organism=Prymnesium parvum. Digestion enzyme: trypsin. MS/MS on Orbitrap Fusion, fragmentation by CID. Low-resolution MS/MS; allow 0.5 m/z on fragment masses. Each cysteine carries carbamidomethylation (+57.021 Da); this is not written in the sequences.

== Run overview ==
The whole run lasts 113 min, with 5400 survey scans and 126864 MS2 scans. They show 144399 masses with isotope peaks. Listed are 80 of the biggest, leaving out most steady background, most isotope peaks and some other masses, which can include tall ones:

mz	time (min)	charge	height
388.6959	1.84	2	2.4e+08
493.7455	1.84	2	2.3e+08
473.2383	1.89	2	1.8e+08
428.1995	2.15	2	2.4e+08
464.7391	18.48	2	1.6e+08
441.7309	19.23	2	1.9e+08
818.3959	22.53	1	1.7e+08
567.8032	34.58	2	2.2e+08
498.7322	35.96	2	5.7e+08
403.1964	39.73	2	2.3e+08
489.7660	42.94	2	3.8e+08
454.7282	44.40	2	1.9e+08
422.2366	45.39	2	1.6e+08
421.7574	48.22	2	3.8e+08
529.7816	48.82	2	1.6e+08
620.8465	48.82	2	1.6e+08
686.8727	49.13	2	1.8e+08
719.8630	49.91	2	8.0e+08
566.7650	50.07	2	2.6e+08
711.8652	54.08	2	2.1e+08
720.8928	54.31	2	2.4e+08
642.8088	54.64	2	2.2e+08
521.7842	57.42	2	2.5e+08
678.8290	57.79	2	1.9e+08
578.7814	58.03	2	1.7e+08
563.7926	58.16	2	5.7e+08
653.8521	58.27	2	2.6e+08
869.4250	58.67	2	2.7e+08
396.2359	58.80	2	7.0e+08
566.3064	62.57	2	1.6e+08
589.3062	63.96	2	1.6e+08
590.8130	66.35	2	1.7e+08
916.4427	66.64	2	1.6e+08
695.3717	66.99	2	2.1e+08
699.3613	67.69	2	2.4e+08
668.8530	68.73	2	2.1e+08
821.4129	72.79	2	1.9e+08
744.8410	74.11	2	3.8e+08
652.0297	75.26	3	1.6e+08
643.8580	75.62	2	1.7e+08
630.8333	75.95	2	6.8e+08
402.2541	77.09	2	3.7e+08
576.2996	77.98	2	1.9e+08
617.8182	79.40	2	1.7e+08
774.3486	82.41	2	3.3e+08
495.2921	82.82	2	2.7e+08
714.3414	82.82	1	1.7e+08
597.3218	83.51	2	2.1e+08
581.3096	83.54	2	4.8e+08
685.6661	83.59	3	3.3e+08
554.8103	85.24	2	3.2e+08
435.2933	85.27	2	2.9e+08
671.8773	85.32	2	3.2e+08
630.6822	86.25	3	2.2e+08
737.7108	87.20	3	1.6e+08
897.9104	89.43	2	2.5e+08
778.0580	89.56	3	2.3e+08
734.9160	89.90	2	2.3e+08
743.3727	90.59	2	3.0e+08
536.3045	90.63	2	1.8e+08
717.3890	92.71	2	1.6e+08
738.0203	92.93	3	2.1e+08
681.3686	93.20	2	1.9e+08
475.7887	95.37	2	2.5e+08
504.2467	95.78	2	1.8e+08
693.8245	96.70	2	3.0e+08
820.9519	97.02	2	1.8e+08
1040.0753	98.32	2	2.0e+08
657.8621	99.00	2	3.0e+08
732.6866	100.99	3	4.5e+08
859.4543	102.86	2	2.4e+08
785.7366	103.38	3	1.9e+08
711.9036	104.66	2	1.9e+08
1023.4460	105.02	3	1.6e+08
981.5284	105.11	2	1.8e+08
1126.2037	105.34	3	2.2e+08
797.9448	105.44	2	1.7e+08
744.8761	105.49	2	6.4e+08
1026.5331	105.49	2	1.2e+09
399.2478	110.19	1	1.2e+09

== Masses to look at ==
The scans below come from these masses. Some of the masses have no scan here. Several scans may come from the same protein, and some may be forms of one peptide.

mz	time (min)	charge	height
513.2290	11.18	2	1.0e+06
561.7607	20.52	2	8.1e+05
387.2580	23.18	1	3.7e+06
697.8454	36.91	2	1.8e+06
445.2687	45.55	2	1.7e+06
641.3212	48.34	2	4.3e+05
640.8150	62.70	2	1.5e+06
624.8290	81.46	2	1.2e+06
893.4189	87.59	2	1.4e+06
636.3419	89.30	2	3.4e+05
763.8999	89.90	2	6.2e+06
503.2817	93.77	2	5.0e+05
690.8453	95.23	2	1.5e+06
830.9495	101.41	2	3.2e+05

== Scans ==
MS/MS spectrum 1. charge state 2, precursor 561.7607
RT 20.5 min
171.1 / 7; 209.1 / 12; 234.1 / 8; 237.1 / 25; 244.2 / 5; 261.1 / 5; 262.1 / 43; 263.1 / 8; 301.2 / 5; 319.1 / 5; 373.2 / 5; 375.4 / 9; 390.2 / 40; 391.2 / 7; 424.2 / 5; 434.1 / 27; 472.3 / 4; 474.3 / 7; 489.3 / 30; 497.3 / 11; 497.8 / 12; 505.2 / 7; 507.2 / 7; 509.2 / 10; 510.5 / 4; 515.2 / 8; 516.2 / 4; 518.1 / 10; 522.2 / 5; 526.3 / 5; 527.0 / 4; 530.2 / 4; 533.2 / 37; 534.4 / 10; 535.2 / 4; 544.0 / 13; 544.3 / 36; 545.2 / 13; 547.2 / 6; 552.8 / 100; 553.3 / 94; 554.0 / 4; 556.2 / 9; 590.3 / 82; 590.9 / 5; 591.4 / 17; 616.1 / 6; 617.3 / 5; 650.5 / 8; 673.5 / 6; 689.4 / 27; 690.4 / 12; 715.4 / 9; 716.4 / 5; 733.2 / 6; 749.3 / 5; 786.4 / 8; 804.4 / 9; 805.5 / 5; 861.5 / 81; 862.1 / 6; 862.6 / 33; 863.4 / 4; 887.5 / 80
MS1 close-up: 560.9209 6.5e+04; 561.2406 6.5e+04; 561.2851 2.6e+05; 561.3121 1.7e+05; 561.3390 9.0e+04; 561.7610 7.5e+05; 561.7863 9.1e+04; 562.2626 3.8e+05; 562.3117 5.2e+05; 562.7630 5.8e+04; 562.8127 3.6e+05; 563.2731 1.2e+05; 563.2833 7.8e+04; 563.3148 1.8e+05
Possible sequences:
1. CTGDVTVQSR [99%]
Source protein: Activator of Hsp90 ATPase AHSA1-like N-terminal domain-containing protein (AB1Y20_003076, A0AB34JAZ9)
Interpreted peaks:
mz,ion
390.2,y3
489.3,y4
590.3,y5
689.4,y6
804.4,y7
861.5,y8
319.1,b3
434.1,b4
533.2,b5
373.2,y3-NH3
472.3,y4-NH3
786.4,y7-H2O
301.2,b3-H2O
515.2,b5-H2O
234.1,a2
505.2,a5
262.1,y2 or b2
552.8,precursor-H2O++
391.2,y3 iso1
690.4,y6 iso1
805.5,y7 iso1

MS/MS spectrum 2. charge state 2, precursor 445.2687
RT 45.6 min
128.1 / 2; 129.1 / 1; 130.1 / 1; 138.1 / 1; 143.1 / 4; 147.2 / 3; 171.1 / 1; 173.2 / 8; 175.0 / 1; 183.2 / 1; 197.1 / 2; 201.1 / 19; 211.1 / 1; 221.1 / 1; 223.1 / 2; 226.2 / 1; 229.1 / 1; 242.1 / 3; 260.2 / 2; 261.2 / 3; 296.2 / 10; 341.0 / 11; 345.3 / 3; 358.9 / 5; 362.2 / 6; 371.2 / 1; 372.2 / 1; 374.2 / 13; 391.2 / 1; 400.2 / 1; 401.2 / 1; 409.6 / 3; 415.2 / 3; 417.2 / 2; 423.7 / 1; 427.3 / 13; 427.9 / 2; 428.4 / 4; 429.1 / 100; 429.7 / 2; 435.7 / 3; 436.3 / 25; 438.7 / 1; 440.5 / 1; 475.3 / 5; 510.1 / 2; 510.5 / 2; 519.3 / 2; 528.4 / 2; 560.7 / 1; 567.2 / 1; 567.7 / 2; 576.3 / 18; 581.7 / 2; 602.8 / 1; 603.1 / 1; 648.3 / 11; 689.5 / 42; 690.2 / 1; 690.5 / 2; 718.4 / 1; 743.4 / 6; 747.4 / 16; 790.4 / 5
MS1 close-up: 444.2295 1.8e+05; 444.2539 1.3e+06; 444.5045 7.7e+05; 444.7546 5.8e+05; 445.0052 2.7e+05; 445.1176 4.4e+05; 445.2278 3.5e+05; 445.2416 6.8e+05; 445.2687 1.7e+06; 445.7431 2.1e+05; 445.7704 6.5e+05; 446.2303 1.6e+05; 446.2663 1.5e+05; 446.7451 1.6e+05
Possible sequences:
1. VTITLTNK [99%]
Source protein: Activator of Hsp90 ATPase AHSA1-like N-terminal domain-containing protein (AB1Y20_003076, A0AB34JAZ9)
Interpreted peaks:
mz,ion
147.2,y1
261.2,y2
362.2,y3
475.3,y4
576.3,y5
689.5,y6
790.4,y7
201.1,b2
415.2,b4
743.4,b7
296.2,b3-H2O
173.2,a2
436.3,precursor-H2O++

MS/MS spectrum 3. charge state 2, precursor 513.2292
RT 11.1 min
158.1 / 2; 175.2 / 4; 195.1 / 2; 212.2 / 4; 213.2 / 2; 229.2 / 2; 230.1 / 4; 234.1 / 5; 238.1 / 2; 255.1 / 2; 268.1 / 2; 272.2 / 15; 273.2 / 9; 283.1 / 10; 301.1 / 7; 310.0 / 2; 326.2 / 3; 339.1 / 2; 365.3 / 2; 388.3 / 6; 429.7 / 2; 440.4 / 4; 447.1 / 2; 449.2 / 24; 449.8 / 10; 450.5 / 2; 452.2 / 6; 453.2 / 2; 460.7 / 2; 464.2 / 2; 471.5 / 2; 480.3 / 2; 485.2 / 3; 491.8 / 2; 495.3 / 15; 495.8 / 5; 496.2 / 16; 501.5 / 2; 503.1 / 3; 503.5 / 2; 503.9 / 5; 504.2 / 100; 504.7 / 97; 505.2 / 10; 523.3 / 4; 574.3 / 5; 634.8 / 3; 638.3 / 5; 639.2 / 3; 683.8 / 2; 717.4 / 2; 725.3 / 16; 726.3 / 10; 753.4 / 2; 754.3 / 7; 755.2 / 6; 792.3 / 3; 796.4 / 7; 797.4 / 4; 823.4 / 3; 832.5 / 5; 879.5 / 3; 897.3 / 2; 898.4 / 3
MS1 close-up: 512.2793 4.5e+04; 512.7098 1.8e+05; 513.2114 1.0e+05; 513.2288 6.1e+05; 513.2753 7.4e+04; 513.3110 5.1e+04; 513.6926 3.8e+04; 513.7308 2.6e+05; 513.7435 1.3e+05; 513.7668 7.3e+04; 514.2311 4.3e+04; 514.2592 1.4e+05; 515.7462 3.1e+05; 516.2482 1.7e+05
Possible sequences:
1. GATASDASMSK [99%]
Source protein: Activator of Hsp90 ATPase AHSA1-like N-terminal domain-containing protein (AB1Y20_003076, A0AB34JAZ9)
Interpreted peaks:
mz,ion
234.1,y2
452.2,y4
523.3,y5
638.3,y6
725.3,y7
796.4,y8
897.3,y9
449.2,y9++
230.1,b3
301.1,b4
388.3,b5
503.1,b6
574.3,b7
792.3,b9
212.2,b3-H2O
283.1,b4-H2O
485.2,b6-H2O
504.2,precursor-H2O++
453.2,y4 iso1
639.2,y6 iso1
726.3,y7 iso1

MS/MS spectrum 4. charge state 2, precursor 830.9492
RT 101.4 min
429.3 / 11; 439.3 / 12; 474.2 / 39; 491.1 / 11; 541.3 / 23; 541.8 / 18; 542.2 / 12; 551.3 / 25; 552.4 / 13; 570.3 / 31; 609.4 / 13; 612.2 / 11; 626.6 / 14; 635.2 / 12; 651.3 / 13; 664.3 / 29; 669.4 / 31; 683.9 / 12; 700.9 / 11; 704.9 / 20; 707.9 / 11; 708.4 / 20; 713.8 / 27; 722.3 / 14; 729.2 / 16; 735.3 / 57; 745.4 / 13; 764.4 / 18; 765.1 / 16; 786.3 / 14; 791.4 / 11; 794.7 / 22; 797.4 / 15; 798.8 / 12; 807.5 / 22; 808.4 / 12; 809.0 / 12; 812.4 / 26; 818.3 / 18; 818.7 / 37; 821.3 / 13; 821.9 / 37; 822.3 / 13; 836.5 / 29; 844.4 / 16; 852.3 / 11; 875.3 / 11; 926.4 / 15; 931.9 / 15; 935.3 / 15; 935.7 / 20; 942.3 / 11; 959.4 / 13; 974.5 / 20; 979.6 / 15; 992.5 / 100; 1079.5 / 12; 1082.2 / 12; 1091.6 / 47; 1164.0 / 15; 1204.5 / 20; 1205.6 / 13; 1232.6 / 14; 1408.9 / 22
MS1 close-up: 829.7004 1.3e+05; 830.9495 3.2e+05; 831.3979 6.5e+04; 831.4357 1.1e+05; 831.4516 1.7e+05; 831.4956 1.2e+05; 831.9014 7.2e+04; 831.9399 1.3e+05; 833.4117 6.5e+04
Possible sequences:
1. LTELLVGVTALDDSSK [99%]
Source protein: Activator of Hsp90 ATPase AHSA1-like N-terminal domain-containing protein (AB1Y20_003076, A0AB34JAZ9)
Interpreted peaks:
mz,ion
551.3,y5
664.3,y6
735.3,y7
836.5,y8
935.3,y9
992.5,y10
1091.6,y11
1204.5,y12
570.3,b5
669.4,b6
818.3,y8-H2O
974.5,y10-H2O
439.3,b4-H2O
651.3,b6-H2O
708.4,b7-H2O
807.5,b8-H2O
979.6,b10-H2O
429.3,a4
821.9,precursor-H2O++
808.4,b8-H2O iso1
1205.6,y12 iso1

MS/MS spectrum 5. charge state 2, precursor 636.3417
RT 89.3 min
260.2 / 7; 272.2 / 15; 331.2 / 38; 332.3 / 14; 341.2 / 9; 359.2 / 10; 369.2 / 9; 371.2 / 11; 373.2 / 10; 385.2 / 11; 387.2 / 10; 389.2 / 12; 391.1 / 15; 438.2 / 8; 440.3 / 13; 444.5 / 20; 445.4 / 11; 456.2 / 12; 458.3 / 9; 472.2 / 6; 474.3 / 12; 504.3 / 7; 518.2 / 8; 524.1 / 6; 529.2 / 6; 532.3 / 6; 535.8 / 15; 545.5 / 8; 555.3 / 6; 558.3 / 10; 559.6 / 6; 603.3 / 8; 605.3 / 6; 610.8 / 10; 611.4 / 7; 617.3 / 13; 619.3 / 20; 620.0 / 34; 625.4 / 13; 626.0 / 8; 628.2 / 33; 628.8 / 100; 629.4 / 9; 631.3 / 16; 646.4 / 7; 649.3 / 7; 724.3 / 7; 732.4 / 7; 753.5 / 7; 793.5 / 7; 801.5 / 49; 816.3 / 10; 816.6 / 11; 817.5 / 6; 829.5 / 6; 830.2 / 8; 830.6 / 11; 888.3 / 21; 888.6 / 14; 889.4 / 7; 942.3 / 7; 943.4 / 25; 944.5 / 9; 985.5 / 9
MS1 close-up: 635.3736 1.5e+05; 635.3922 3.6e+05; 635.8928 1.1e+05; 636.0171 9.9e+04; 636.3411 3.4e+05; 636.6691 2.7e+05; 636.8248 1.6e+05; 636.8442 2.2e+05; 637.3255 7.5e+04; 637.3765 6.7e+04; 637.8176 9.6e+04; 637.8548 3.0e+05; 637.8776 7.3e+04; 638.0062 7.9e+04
Possible sequences: none found

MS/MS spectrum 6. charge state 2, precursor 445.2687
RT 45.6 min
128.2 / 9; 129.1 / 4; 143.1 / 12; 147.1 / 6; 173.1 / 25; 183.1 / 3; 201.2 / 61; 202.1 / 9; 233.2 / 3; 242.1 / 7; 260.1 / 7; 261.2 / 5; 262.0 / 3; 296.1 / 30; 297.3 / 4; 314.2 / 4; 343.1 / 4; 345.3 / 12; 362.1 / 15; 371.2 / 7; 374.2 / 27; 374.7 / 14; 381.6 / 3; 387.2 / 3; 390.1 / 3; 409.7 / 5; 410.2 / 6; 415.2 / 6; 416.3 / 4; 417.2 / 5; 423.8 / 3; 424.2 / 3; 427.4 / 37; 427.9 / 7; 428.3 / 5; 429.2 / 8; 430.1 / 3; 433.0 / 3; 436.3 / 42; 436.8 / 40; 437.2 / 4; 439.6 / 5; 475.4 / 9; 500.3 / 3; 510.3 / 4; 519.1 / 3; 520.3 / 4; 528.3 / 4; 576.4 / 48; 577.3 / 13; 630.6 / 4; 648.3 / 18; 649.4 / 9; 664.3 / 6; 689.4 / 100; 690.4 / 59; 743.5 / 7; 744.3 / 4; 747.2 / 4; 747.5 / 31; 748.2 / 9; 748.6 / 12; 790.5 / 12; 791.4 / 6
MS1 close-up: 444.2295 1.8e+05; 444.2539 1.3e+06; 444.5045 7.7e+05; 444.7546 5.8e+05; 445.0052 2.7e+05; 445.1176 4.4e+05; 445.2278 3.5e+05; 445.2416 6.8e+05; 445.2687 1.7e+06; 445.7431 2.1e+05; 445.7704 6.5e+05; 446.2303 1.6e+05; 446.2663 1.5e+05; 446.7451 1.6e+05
Same precursor as scan 2 and at about the same time. The peaks in common include that scan's b7, y1, y2, y3, y4, y5, y6 and y7.
Possible sequences:
1. VTITLTNK [99%]
Source protein: Activator of Hsp90 ATPase AHSA1-like N-terminal domain-containing protein (AB1Y20_003076, A0AB34JAZ9)
Interpreted peaks:
mz,ion
147.1,y1
261.2,y2
362.1,y3
475.4,y4
576.4,y5
689.4,y6
790.5,y7
201.2,b2
314.2,b3
415.2,b4
528.3,b5
743.5,b7
183.1,b2-H2O
296.1,b3-H2O
510.3,b5-H2O
173.1,a2
345.3,y3-NH3 or y6++
436.3,precursor-H2O++
577.3,y5 iso1
690.4,y6 iso1
744.3,b7 iso1
791.4,y7 iso1

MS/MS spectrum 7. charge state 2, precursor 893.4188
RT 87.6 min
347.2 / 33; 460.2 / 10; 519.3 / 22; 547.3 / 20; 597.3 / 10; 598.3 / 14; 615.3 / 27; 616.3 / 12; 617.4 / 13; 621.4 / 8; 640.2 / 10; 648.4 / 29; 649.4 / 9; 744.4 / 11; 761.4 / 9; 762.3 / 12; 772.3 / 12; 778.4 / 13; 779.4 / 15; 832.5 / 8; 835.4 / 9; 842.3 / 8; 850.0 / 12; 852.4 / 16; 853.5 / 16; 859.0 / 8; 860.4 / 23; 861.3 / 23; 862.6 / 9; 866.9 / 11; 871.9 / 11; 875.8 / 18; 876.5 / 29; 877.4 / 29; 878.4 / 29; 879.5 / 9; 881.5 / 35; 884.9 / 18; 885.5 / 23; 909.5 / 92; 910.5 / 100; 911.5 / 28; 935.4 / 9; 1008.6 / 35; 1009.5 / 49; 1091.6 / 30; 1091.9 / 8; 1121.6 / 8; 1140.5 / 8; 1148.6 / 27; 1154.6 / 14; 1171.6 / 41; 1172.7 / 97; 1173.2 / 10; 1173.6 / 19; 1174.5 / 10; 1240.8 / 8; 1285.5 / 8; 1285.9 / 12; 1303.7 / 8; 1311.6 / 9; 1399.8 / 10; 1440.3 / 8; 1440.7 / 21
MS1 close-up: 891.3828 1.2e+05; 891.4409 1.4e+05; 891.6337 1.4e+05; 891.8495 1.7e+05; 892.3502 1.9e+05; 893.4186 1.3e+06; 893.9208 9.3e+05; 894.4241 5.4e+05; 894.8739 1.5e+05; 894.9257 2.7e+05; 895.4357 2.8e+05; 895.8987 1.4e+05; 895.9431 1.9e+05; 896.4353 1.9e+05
Possible sequences:
1. GDQSNIYVGGFTSIGDR [99%]
Source protein: Gamma carbonic anhydrase (AB1Y20_008146, A0AB34IU48)
Interpreted peaks:
mz,ion
347.2,y3
460.2,y4
547.3,y5
648.4,y6
852.4,y8
909.5,y9
1008.6,y10
1171.6,y11
615.3,b6
778.4,b7
877.4,b8
835.4,y8-NH3
597.3,b6-H2O
598.3,b6-NH3
761.4,b7-NH3
860.4,b8-NH3
1121.6,b11-NH3
616.3,b6 iso1
649.4,y6 iso1

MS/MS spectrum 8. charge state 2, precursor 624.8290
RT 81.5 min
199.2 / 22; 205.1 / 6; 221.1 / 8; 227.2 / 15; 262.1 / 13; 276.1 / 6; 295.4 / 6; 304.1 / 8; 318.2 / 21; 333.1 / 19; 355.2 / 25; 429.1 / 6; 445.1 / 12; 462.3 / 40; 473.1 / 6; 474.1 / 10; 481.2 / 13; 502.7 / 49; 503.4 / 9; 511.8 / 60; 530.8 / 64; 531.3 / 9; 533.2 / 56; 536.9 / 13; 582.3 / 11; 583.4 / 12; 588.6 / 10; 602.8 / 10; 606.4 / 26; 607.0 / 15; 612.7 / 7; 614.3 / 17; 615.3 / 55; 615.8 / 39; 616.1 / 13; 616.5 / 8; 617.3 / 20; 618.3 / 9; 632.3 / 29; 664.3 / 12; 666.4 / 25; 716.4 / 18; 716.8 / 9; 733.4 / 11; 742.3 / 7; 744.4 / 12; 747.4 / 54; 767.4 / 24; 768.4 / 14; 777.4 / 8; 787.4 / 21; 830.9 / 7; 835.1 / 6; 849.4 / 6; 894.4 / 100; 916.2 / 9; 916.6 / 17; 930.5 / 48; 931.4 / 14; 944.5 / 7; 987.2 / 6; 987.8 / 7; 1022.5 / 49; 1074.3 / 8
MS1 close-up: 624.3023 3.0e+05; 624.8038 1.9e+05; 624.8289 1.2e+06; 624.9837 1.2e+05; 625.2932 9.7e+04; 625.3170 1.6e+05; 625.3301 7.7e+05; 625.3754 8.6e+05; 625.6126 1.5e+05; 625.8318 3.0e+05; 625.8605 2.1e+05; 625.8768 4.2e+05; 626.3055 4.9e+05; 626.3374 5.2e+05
Possible sequences:
1. LLQFDVAEASR [99%]
Source protein: AP complex subunit beta (AB1Y20_021849, A0AB34JNJ4)
Interpreted peaks:
mz,ion
262.1,y2
333.1,y3
462.3,y4
533.2,y5
632.3,y6
747.4,y7
894.4,y8
1022.5,y9
511.8,y9++
227.2,b2
355.2,b3
617.3,b5
716.4,b6
787.4,b7
916.6,b8
614.3,y6-H2O
199.2,a2
615.8,precursor-H2O++
618.3,b5 iso1

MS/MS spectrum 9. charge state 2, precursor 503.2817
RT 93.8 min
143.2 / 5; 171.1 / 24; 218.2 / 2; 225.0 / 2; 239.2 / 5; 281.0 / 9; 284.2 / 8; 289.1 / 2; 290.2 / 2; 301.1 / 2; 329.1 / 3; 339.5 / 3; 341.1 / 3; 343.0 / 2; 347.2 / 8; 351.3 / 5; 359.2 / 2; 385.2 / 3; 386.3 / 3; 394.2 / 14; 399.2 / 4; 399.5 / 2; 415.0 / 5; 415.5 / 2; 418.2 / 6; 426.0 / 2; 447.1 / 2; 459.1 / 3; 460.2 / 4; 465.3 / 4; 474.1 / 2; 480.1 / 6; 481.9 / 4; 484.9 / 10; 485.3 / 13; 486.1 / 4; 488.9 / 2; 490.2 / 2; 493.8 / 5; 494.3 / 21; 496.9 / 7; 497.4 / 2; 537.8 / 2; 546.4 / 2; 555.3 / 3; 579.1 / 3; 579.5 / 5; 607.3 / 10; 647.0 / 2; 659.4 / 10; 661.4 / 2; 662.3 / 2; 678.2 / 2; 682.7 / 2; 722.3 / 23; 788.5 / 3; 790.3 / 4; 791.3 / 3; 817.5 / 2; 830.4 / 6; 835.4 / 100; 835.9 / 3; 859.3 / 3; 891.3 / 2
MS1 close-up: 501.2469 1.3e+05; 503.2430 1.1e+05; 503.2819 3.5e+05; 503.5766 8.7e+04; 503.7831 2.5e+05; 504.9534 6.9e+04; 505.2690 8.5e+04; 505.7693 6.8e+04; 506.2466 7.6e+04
Possible sequences:
1. AVLDFLEAK [99%]
Source protein: Acetyl-CoA carboxylase (AB1Y20_014521, A0AB34IBJ9)
Interpreted peaks:
mz,ion
218.2,y2
347.2,y3
460.2,y4
607.3,y5
722.3,y6
835.4,y7
418.2,y7++
171.1,b2
284.2,b3
399.2,b4
546.4,b5
659.4,b6
788.5,b7
329.1,y3-H2O
143.2,a2
494.3,precursor-H2O++

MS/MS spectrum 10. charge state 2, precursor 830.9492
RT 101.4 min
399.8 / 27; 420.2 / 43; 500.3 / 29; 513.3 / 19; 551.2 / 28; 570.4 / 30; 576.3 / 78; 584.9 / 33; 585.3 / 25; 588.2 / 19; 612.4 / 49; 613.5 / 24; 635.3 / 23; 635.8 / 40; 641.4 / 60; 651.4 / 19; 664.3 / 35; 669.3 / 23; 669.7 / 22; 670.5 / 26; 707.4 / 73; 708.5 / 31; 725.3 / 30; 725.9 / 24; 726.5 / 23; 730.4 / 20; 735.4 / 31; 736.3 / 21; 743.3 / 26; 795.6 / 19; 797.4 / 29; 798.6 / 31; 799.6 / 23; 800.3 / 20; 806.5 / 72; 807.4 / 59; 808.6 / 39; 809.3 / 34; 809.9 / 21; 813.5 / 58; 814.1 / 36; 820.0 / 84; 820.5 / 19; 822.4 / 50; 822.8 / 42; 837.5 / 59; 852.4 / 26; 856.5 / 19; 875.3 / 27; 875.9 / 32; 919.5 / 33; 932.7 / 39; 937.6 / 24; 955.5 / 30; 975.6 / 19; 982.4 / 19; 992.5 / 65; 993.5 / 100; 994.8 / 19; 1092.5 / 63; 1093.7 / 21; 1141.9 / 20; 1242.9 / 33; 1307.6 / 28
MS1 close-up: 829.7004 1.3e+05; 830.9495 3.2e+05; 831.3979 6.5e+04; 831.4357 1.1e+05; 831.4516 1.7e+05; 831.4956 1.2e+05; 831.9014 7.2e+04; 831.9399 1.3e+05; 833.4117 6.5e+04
The same precursor as scan 4 and at about the same time. The peaks in common include that scan's b5, b6, y5, y6, y7 and y10.
Possible sequences:
1. LTELLVGVTALDDSSK [90%]
Source protein: Activator of Hsp90 ATPase AHSA1-like N-terminal domain-containing protein (AB1Y20_003076, A0AB34JAZ9)
Interpreted peaks:
mz,ion
551.2,y5
664.3,y6
735.4,y7
992.5,y10
570.4,b5
669.3,b6
651.4,b6-H2O

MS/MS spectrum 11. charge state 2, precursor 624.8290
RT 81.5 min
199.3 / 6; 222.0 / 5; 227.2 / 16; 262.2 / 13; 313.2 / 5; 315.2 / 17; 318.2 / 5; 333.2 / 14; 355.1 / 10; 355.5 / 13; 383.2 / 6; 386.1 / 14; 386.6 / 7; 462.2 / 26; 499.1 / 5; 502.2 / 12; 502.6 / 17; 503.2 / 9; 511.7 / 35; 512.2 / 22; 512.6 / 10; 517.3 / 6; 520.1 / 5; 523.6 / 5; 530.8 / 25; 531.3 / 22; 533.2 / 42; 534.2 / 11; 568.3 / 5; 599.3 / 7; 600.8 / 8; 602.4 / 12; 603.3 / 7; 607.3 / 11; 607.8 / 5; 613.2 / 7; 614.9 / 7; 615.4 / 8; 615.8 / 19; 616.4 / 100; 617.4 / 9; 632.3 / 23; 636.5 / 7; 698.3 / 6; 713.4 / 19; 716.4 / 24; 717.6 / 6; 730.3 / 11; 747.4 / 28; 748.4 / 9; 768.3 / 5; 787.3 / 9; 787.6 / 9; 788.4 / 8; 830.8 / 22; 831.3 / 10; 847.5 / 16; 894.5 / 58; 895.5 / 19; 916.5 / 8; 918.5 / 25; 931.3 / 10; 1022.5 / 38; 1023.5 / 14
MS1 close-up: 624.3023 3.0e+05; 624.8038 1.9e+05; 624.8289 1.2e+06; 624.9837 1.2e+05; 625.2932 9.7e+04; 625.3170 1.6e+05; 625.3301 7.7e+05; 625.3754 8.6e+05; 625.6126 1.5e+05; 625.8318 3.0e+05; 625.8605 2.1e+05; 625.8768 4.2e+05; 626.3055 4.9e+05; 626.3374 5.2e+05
Same precursor as scan 8 and at about the same time. Shared peaks include that scan's y3, y4, y5, y6, y7, y8, y9 and y9++.
Possible sequences:
1. LLQFDVAEASR [99%]
Source protein: AP complex subunit beta (AB1Y20_021849, A0AB34JNJ4)
Interpreted peaks:
mz,ion
262.2,y2
333.2,y3
462.2,y4
533.2,y5
632.3,y6
747.4,y7
894.5,y8
1022.5,y9
511.7,y9++
568.3,y10++
227.2,b2
502.2,b4
716.4,b6
787.3,b7
916.5,b8
730.3,y7-NH3
599.3,b5-H2O
698.3,b6-H2O
199.3,a2
615.8,precursor-H2O++
534.2,y5 iso1
748.4,y7 iso1
895.5,y8 iso1
1023.5,y9 iso1

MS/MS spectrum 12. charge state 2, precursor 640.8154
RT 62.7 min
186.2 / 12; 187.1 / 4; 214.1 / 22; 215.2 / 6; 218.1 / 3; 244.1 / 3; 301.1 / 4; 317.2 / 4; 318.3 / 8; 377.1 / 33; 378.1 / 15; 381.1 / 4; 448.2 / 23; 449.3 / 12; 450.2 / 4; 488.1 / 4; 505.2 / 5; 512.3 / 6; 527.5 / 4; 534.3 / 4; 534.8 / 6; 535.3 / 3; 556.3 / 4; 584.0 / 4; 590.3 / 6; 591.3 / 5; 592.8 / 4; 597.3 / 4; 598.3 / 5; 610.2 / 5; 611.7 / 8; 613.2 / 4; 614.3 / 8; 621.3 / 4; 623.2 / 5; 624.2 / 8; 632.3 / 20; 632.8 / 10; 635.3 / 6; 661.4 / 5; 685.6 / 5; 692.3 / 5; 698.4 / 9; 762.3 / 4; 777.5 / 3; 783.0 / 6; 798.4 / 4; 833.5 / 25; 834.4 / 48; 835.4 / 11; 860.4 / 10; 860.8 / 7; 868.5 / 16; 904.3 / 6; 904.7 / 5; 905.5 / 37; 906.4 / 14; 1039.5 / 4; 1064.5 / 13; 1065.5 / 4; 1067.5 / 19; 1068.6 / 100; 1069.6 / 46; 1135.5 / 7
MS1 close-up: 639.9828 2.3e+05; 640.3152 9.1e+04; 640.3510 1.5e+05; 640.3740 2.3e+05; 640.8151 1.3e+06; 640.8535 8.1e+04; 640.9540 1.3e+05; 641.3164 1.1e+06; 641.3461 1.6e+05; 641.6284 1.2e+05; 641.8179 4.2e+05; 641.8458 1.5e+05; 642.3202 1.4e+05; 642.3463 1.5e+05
Possible sequences:
1. NVYAGDAAAMVAK [99%]
Source protein: Activator of Hsp90 ATPase AHSA1-like N-terminal domain-containing protein (AB1Y20_003076, A0AB34JAZ9)
Interpreted peaks:
mz,ion
218.1,y2
317.2,y3
590.3,y6
661.4,y7
833.5,y9
1067.5,y11
534.3,y11++
584.0,y12++
214.1,b2
377.1,b3
505.2,b5
762.3,b8
186.2,a2
448.2,y4 or b4
632.8,precursor-NH3++

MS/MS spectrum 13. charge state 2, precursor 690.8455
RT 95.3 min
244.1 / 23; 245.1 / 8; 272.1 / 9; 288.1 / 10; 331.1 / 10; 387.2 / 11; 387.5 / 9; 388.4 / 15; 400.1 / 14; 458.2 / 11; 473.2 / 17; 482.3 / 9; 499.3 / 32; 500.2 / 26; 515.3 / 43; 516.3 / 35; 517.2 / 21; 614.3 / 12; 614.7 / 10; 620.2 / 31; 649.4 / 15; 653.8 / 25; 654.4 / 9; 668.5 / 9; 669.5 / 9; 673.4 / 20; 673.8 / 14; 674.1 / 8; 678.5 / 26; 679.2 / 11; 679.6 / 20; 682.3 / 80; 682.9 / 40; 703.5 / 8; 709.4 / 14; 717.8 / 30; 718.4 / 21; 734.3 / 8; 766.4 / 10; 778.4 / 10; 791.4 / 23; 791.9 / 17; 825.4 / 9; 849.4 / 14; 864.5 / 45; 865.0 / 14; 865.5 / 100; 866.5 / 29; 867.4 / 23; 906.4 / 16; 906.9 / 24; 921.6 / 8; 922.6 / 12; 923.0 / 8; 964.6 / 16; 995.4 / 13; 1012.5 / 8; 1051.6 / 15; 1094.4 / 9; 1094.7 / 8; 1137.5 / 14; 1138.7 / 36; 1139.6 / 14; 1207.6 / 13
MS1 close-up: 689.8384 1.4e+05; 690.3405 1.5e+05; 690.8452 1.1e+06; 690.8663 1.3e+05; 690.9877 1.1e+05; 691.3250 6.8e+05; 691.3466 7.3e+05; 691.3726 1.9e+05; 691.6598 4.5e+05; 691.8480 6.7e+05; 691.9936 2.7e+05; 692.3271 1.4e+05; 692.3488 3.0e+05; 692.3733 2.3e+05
Possible sequences:
1. DQSSVWYGAVLR [99%]
Source protein: Gamma carbonic anhydrase (AB1Y20_008146, A0AB34IU48)
Interpreted peaks:
mz,ion
288.1,y2
387.2,y3
458.2,y4
515.3,y5
678.5,y6
864.5,y7
482.3,y8++
1137.5,y10
244.1,b2
331.1,b3
517.2,b5
703.5,b6
400.1,b4-H2O
499.3,b5-H2O
849.4,b7-NH3
906.4,b8-NH3
682.3,precursor-H2O++

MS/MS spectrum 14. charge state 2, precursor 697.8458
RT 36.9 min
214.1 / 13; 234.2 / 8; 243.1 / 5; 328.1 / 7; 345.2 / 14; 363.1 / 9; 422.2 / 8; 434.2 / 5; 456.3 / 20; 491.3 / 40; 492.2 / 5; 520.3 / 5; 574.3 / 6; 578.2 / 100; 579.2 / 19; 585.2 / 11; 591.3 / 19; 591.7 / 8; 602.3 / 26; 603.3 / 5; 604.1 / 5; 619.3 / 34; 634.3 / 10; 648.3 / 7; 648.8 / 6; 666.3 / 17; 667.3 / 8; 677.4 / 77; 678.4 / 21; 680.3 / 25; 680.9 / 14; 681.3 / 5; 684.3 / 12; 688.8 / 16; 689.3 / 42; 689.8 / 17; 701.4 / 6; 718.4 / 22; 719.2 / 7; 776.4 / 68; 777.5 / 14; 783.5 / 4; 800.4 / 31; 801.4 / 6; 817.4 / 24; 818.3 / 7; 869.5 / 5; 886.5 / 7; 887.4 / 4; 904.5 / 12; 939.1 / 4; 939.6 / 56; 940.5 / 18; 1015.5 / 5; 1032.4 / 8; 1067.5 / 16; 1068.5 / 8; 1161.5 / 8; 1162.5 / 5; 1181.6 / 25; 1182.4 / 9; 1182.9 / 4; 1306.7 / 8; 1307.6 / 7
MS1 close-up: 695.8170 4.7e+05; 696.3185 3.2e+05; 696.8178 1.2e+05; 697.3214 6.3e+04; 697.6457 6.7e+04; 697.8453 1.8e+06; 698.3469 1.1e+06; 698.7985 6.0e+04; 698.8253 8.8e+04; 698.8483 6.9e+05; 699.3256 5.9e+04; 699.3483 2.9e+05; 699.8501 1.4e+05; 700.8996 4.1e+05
Possible sequences:
1. VNNQYVVSGAESK [99%]
Source protein: Activator of Hsp90 ATPase AHSA1-like N-terminal domain-containing protein (AB1Y20_003076, A0AB34JAZ9)
Interpreted peaks:
mz,ion
234.2,y2
363.1,y3
434.2,y4
491.3,y5
578.2,y6
677.4,y7
776.4,y8
939.6,y9
1067.5,y10
1181.6,y11
648.3,y12++
214.1,b2
328.1,b3
456.3,b4
619.3,b5
718.4,b6
817.4,b7
904.5,b8
1032.4,b10
1161.5,b11
345.2,y3-H2O
602.3,b5-NH3
701.4,b6-NH3
800.4,b7-NH3
886.5,b8-H2O
1015.5,b10-NH3
591.3,a5 or y11++
689.3,precursor-H2O++
492.2,y5 iso1
579.2,y6 iso1
603.3,b5-NH3 iso1
678.4,y7 iso1
777.5,y8 iso1
801.4,b7-NH3 iso1
818.3,b7 iso1
940.5,y9 iso1
1068.5,y10 iso1
1162.5,b11 iso1

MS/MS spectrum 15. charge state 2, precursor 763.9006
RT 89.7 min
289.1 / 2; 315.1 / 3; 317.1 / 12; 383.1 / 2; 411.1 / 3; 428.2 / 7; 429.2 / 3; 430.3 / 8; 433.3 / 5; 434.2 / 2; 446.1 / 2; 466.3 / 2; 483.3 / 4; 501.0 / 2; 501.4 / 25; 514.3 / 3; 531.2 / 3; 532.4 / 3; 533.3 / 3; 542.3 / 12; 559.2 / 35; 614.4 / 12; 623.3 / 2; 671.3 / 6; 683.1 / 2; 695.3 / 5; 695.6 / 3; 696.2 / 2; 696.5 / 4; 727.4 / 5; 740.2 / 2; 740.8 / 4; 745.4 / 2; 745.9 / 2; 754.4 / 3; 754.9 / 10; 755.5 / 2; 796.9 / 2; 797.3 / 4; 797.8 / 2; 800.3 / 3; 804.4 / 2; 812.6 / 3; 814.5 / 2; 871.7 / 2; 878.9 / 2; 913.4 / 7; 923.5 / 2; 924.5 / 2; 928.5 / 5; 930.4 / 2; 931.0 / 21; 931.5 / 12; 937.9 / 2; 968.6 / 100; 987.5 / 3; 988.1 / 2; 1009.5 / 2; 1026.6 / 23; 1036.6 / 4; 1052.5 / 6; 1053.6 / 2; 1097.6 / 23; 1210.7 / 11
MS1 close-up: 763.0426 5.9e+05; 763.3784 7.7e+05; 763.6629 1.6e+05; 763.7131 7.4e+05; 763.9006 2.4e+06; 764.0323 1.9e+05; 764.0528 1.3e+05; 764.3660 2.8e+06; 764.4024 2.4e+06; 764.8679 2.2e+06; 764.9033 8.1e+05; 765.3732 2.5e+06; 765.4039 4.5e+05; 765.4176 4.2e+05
Possible sequences:
1. NAMLEPGSLLPTGAR [99%]
Source protein: Gamma carbonic anhydrase (AB1Y20_008146, A0AB34IU48)
Interpreted peaks:
mz,ion
501.4,y5
614.4,y6
968.6,y10
1097.6,y11
1210.7,y12
317.1,b3
430.3,b4
559.2,b5
800.3,b8
913.4,b9
1026.6,b10
483.3,y5-H2O
542.3,b5-NH3
695.3,b7-H2O
289.1,a3
531.2,a5
754.9,precursor-H2O++

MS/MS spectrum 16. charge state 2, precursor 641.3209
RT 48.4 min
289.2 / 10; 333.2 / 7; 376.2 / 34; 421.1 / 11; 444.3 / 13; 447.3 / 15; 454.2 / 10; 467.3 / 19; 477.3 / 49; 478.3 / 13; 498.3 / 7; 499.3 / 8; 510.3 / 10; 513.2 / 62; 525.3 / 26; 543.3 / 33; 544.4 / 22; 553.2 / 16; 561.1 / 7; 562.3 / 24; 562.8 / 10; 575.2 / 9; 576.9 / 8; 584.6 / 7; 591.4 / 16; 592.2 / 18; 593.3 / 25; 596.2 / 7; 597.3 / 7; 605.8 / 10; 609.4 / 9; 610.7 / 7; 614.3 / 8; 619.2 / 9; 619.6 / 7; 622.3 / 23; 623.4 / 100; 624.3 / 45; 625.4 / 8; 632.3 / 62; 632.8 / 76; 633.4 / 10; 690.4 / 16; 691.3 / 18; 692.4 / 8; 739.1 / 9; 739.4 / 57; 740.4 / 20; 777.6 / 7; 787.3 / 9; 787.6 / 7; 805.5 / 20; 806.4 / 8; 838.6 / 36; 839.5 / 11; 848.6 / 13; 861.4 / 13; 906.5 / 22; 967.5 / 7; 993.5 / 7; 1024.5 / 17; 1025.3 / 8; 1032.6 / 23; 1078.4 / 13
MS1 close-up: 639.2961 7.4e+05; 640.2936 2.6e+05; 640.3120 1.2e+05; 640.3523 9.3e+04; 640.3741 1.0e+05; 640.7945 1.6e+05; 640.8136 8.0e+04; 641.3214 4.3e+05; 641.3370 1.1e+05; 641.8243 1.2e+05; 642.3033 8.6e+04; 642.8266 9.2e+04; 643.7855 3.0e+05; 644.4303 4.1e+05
Possible sequences:
1. ASVGEVVYTSNR [99%]
Source protein: CSD domain-containing protein (AB1Y20_017748, A0AB34JN04)
Interpreted peaks:
mz,ion
289.2,y2
376.2,y3
477.3,y4
739.4,y6
838.6,y7
967.5,y8
1024.5,y9
513.2,y9++
562.3,y10++
605.8,y11++
444.3,b5
543.3,b6
805.5,b8
906.5,b9
993.5,b10
622.3,y5-H2O
525.3,b6-H2O
787.3,b8-H2O
777.6,a8
632.8,precursor-H2O++
478.3,y4 iso1
740.4,y6 iso1
806.4,b8 iso1
839.5,y7 iso1
1025.3,y9 iso1

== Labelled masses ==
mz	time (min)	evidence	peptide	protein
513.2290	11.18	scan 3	GATASDASMSK	Activator of Hsp90 ATPase AHSA1-like N-terminal domain-containing protein (A0AB34JAZ9)
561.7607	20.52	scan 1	CTGDVTVQSR	Activator of Hsp90 ATPase AHSA1-like N-terminal domain-containing protein (A0AB34JAZ9)
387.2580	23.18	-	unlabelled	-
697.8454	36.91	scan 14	VNNQYVVSGAESK	Activator of Hsp90 ATPase AHSA1-like N-terminal domain-containing protein (A0AB34JAZ9)
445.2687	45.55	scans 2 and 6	VTITLTNK	Activator of Hsp90 ATPase AHSA1-like N-terminal domain-containing protein (A0AB34JAZ9)
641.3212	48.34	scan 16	ASVGEVVYTSNR	CSD domain-containing protein (A0AB34JN04)
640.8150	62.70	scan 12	NVYAGDAAAMVAK	Activator of Hsp90 ATPase AHSA1-like N-terminal domain-containing protein (A0AB34JAZ9)
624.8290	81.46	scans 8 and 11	LLQFDVAEASR	AP complex subunit beta (A0AB34JNJ4)
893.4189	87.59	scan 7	GDQSNIYVGGFTSIGDR	Gamma carbonic anhydrase (A0AB34IU48)
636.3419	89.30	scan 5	unlabelled	-
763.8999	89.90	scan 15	NAMLEPGSLLPTGAR	Gamma carbonic anhydrase (A0AB34IU48)
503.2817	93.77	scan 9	AVLDFLEAK	Acetyl-CoA carboxylase (A0AB34IBJ9)
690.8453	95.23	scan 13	DQSSVWYGAVLR	Gamma carbonic anhydrase (A0AB34IU48)
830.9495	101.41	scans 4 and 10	LTELLVGVTALDDSSK	Activator of Hsp90 ATPase AHSA1-like N-terminal domain-containing protein (A0AB34JAZ9)

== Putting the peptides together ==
- Scans 1, 2, 3, 4, 6, 10, 12 and 14: 6 peptides of Activator of Hsp90 ATPase AHSA1-like N-terminal domain-containing protein (AB1Y20_003076, A0AB34JAZ9). These scans cover residues 40-55, 66-75, 165-177, 184-196, 226-236 and 285-292 of its 335 residues.
- Scans 7, 13 and 15: 3 peptides of Gamma carbonic anhydrase (AB1Y20_008146, A0AB34IU48). These scans cover residues 88-116 and 173-187 of its 252 residues.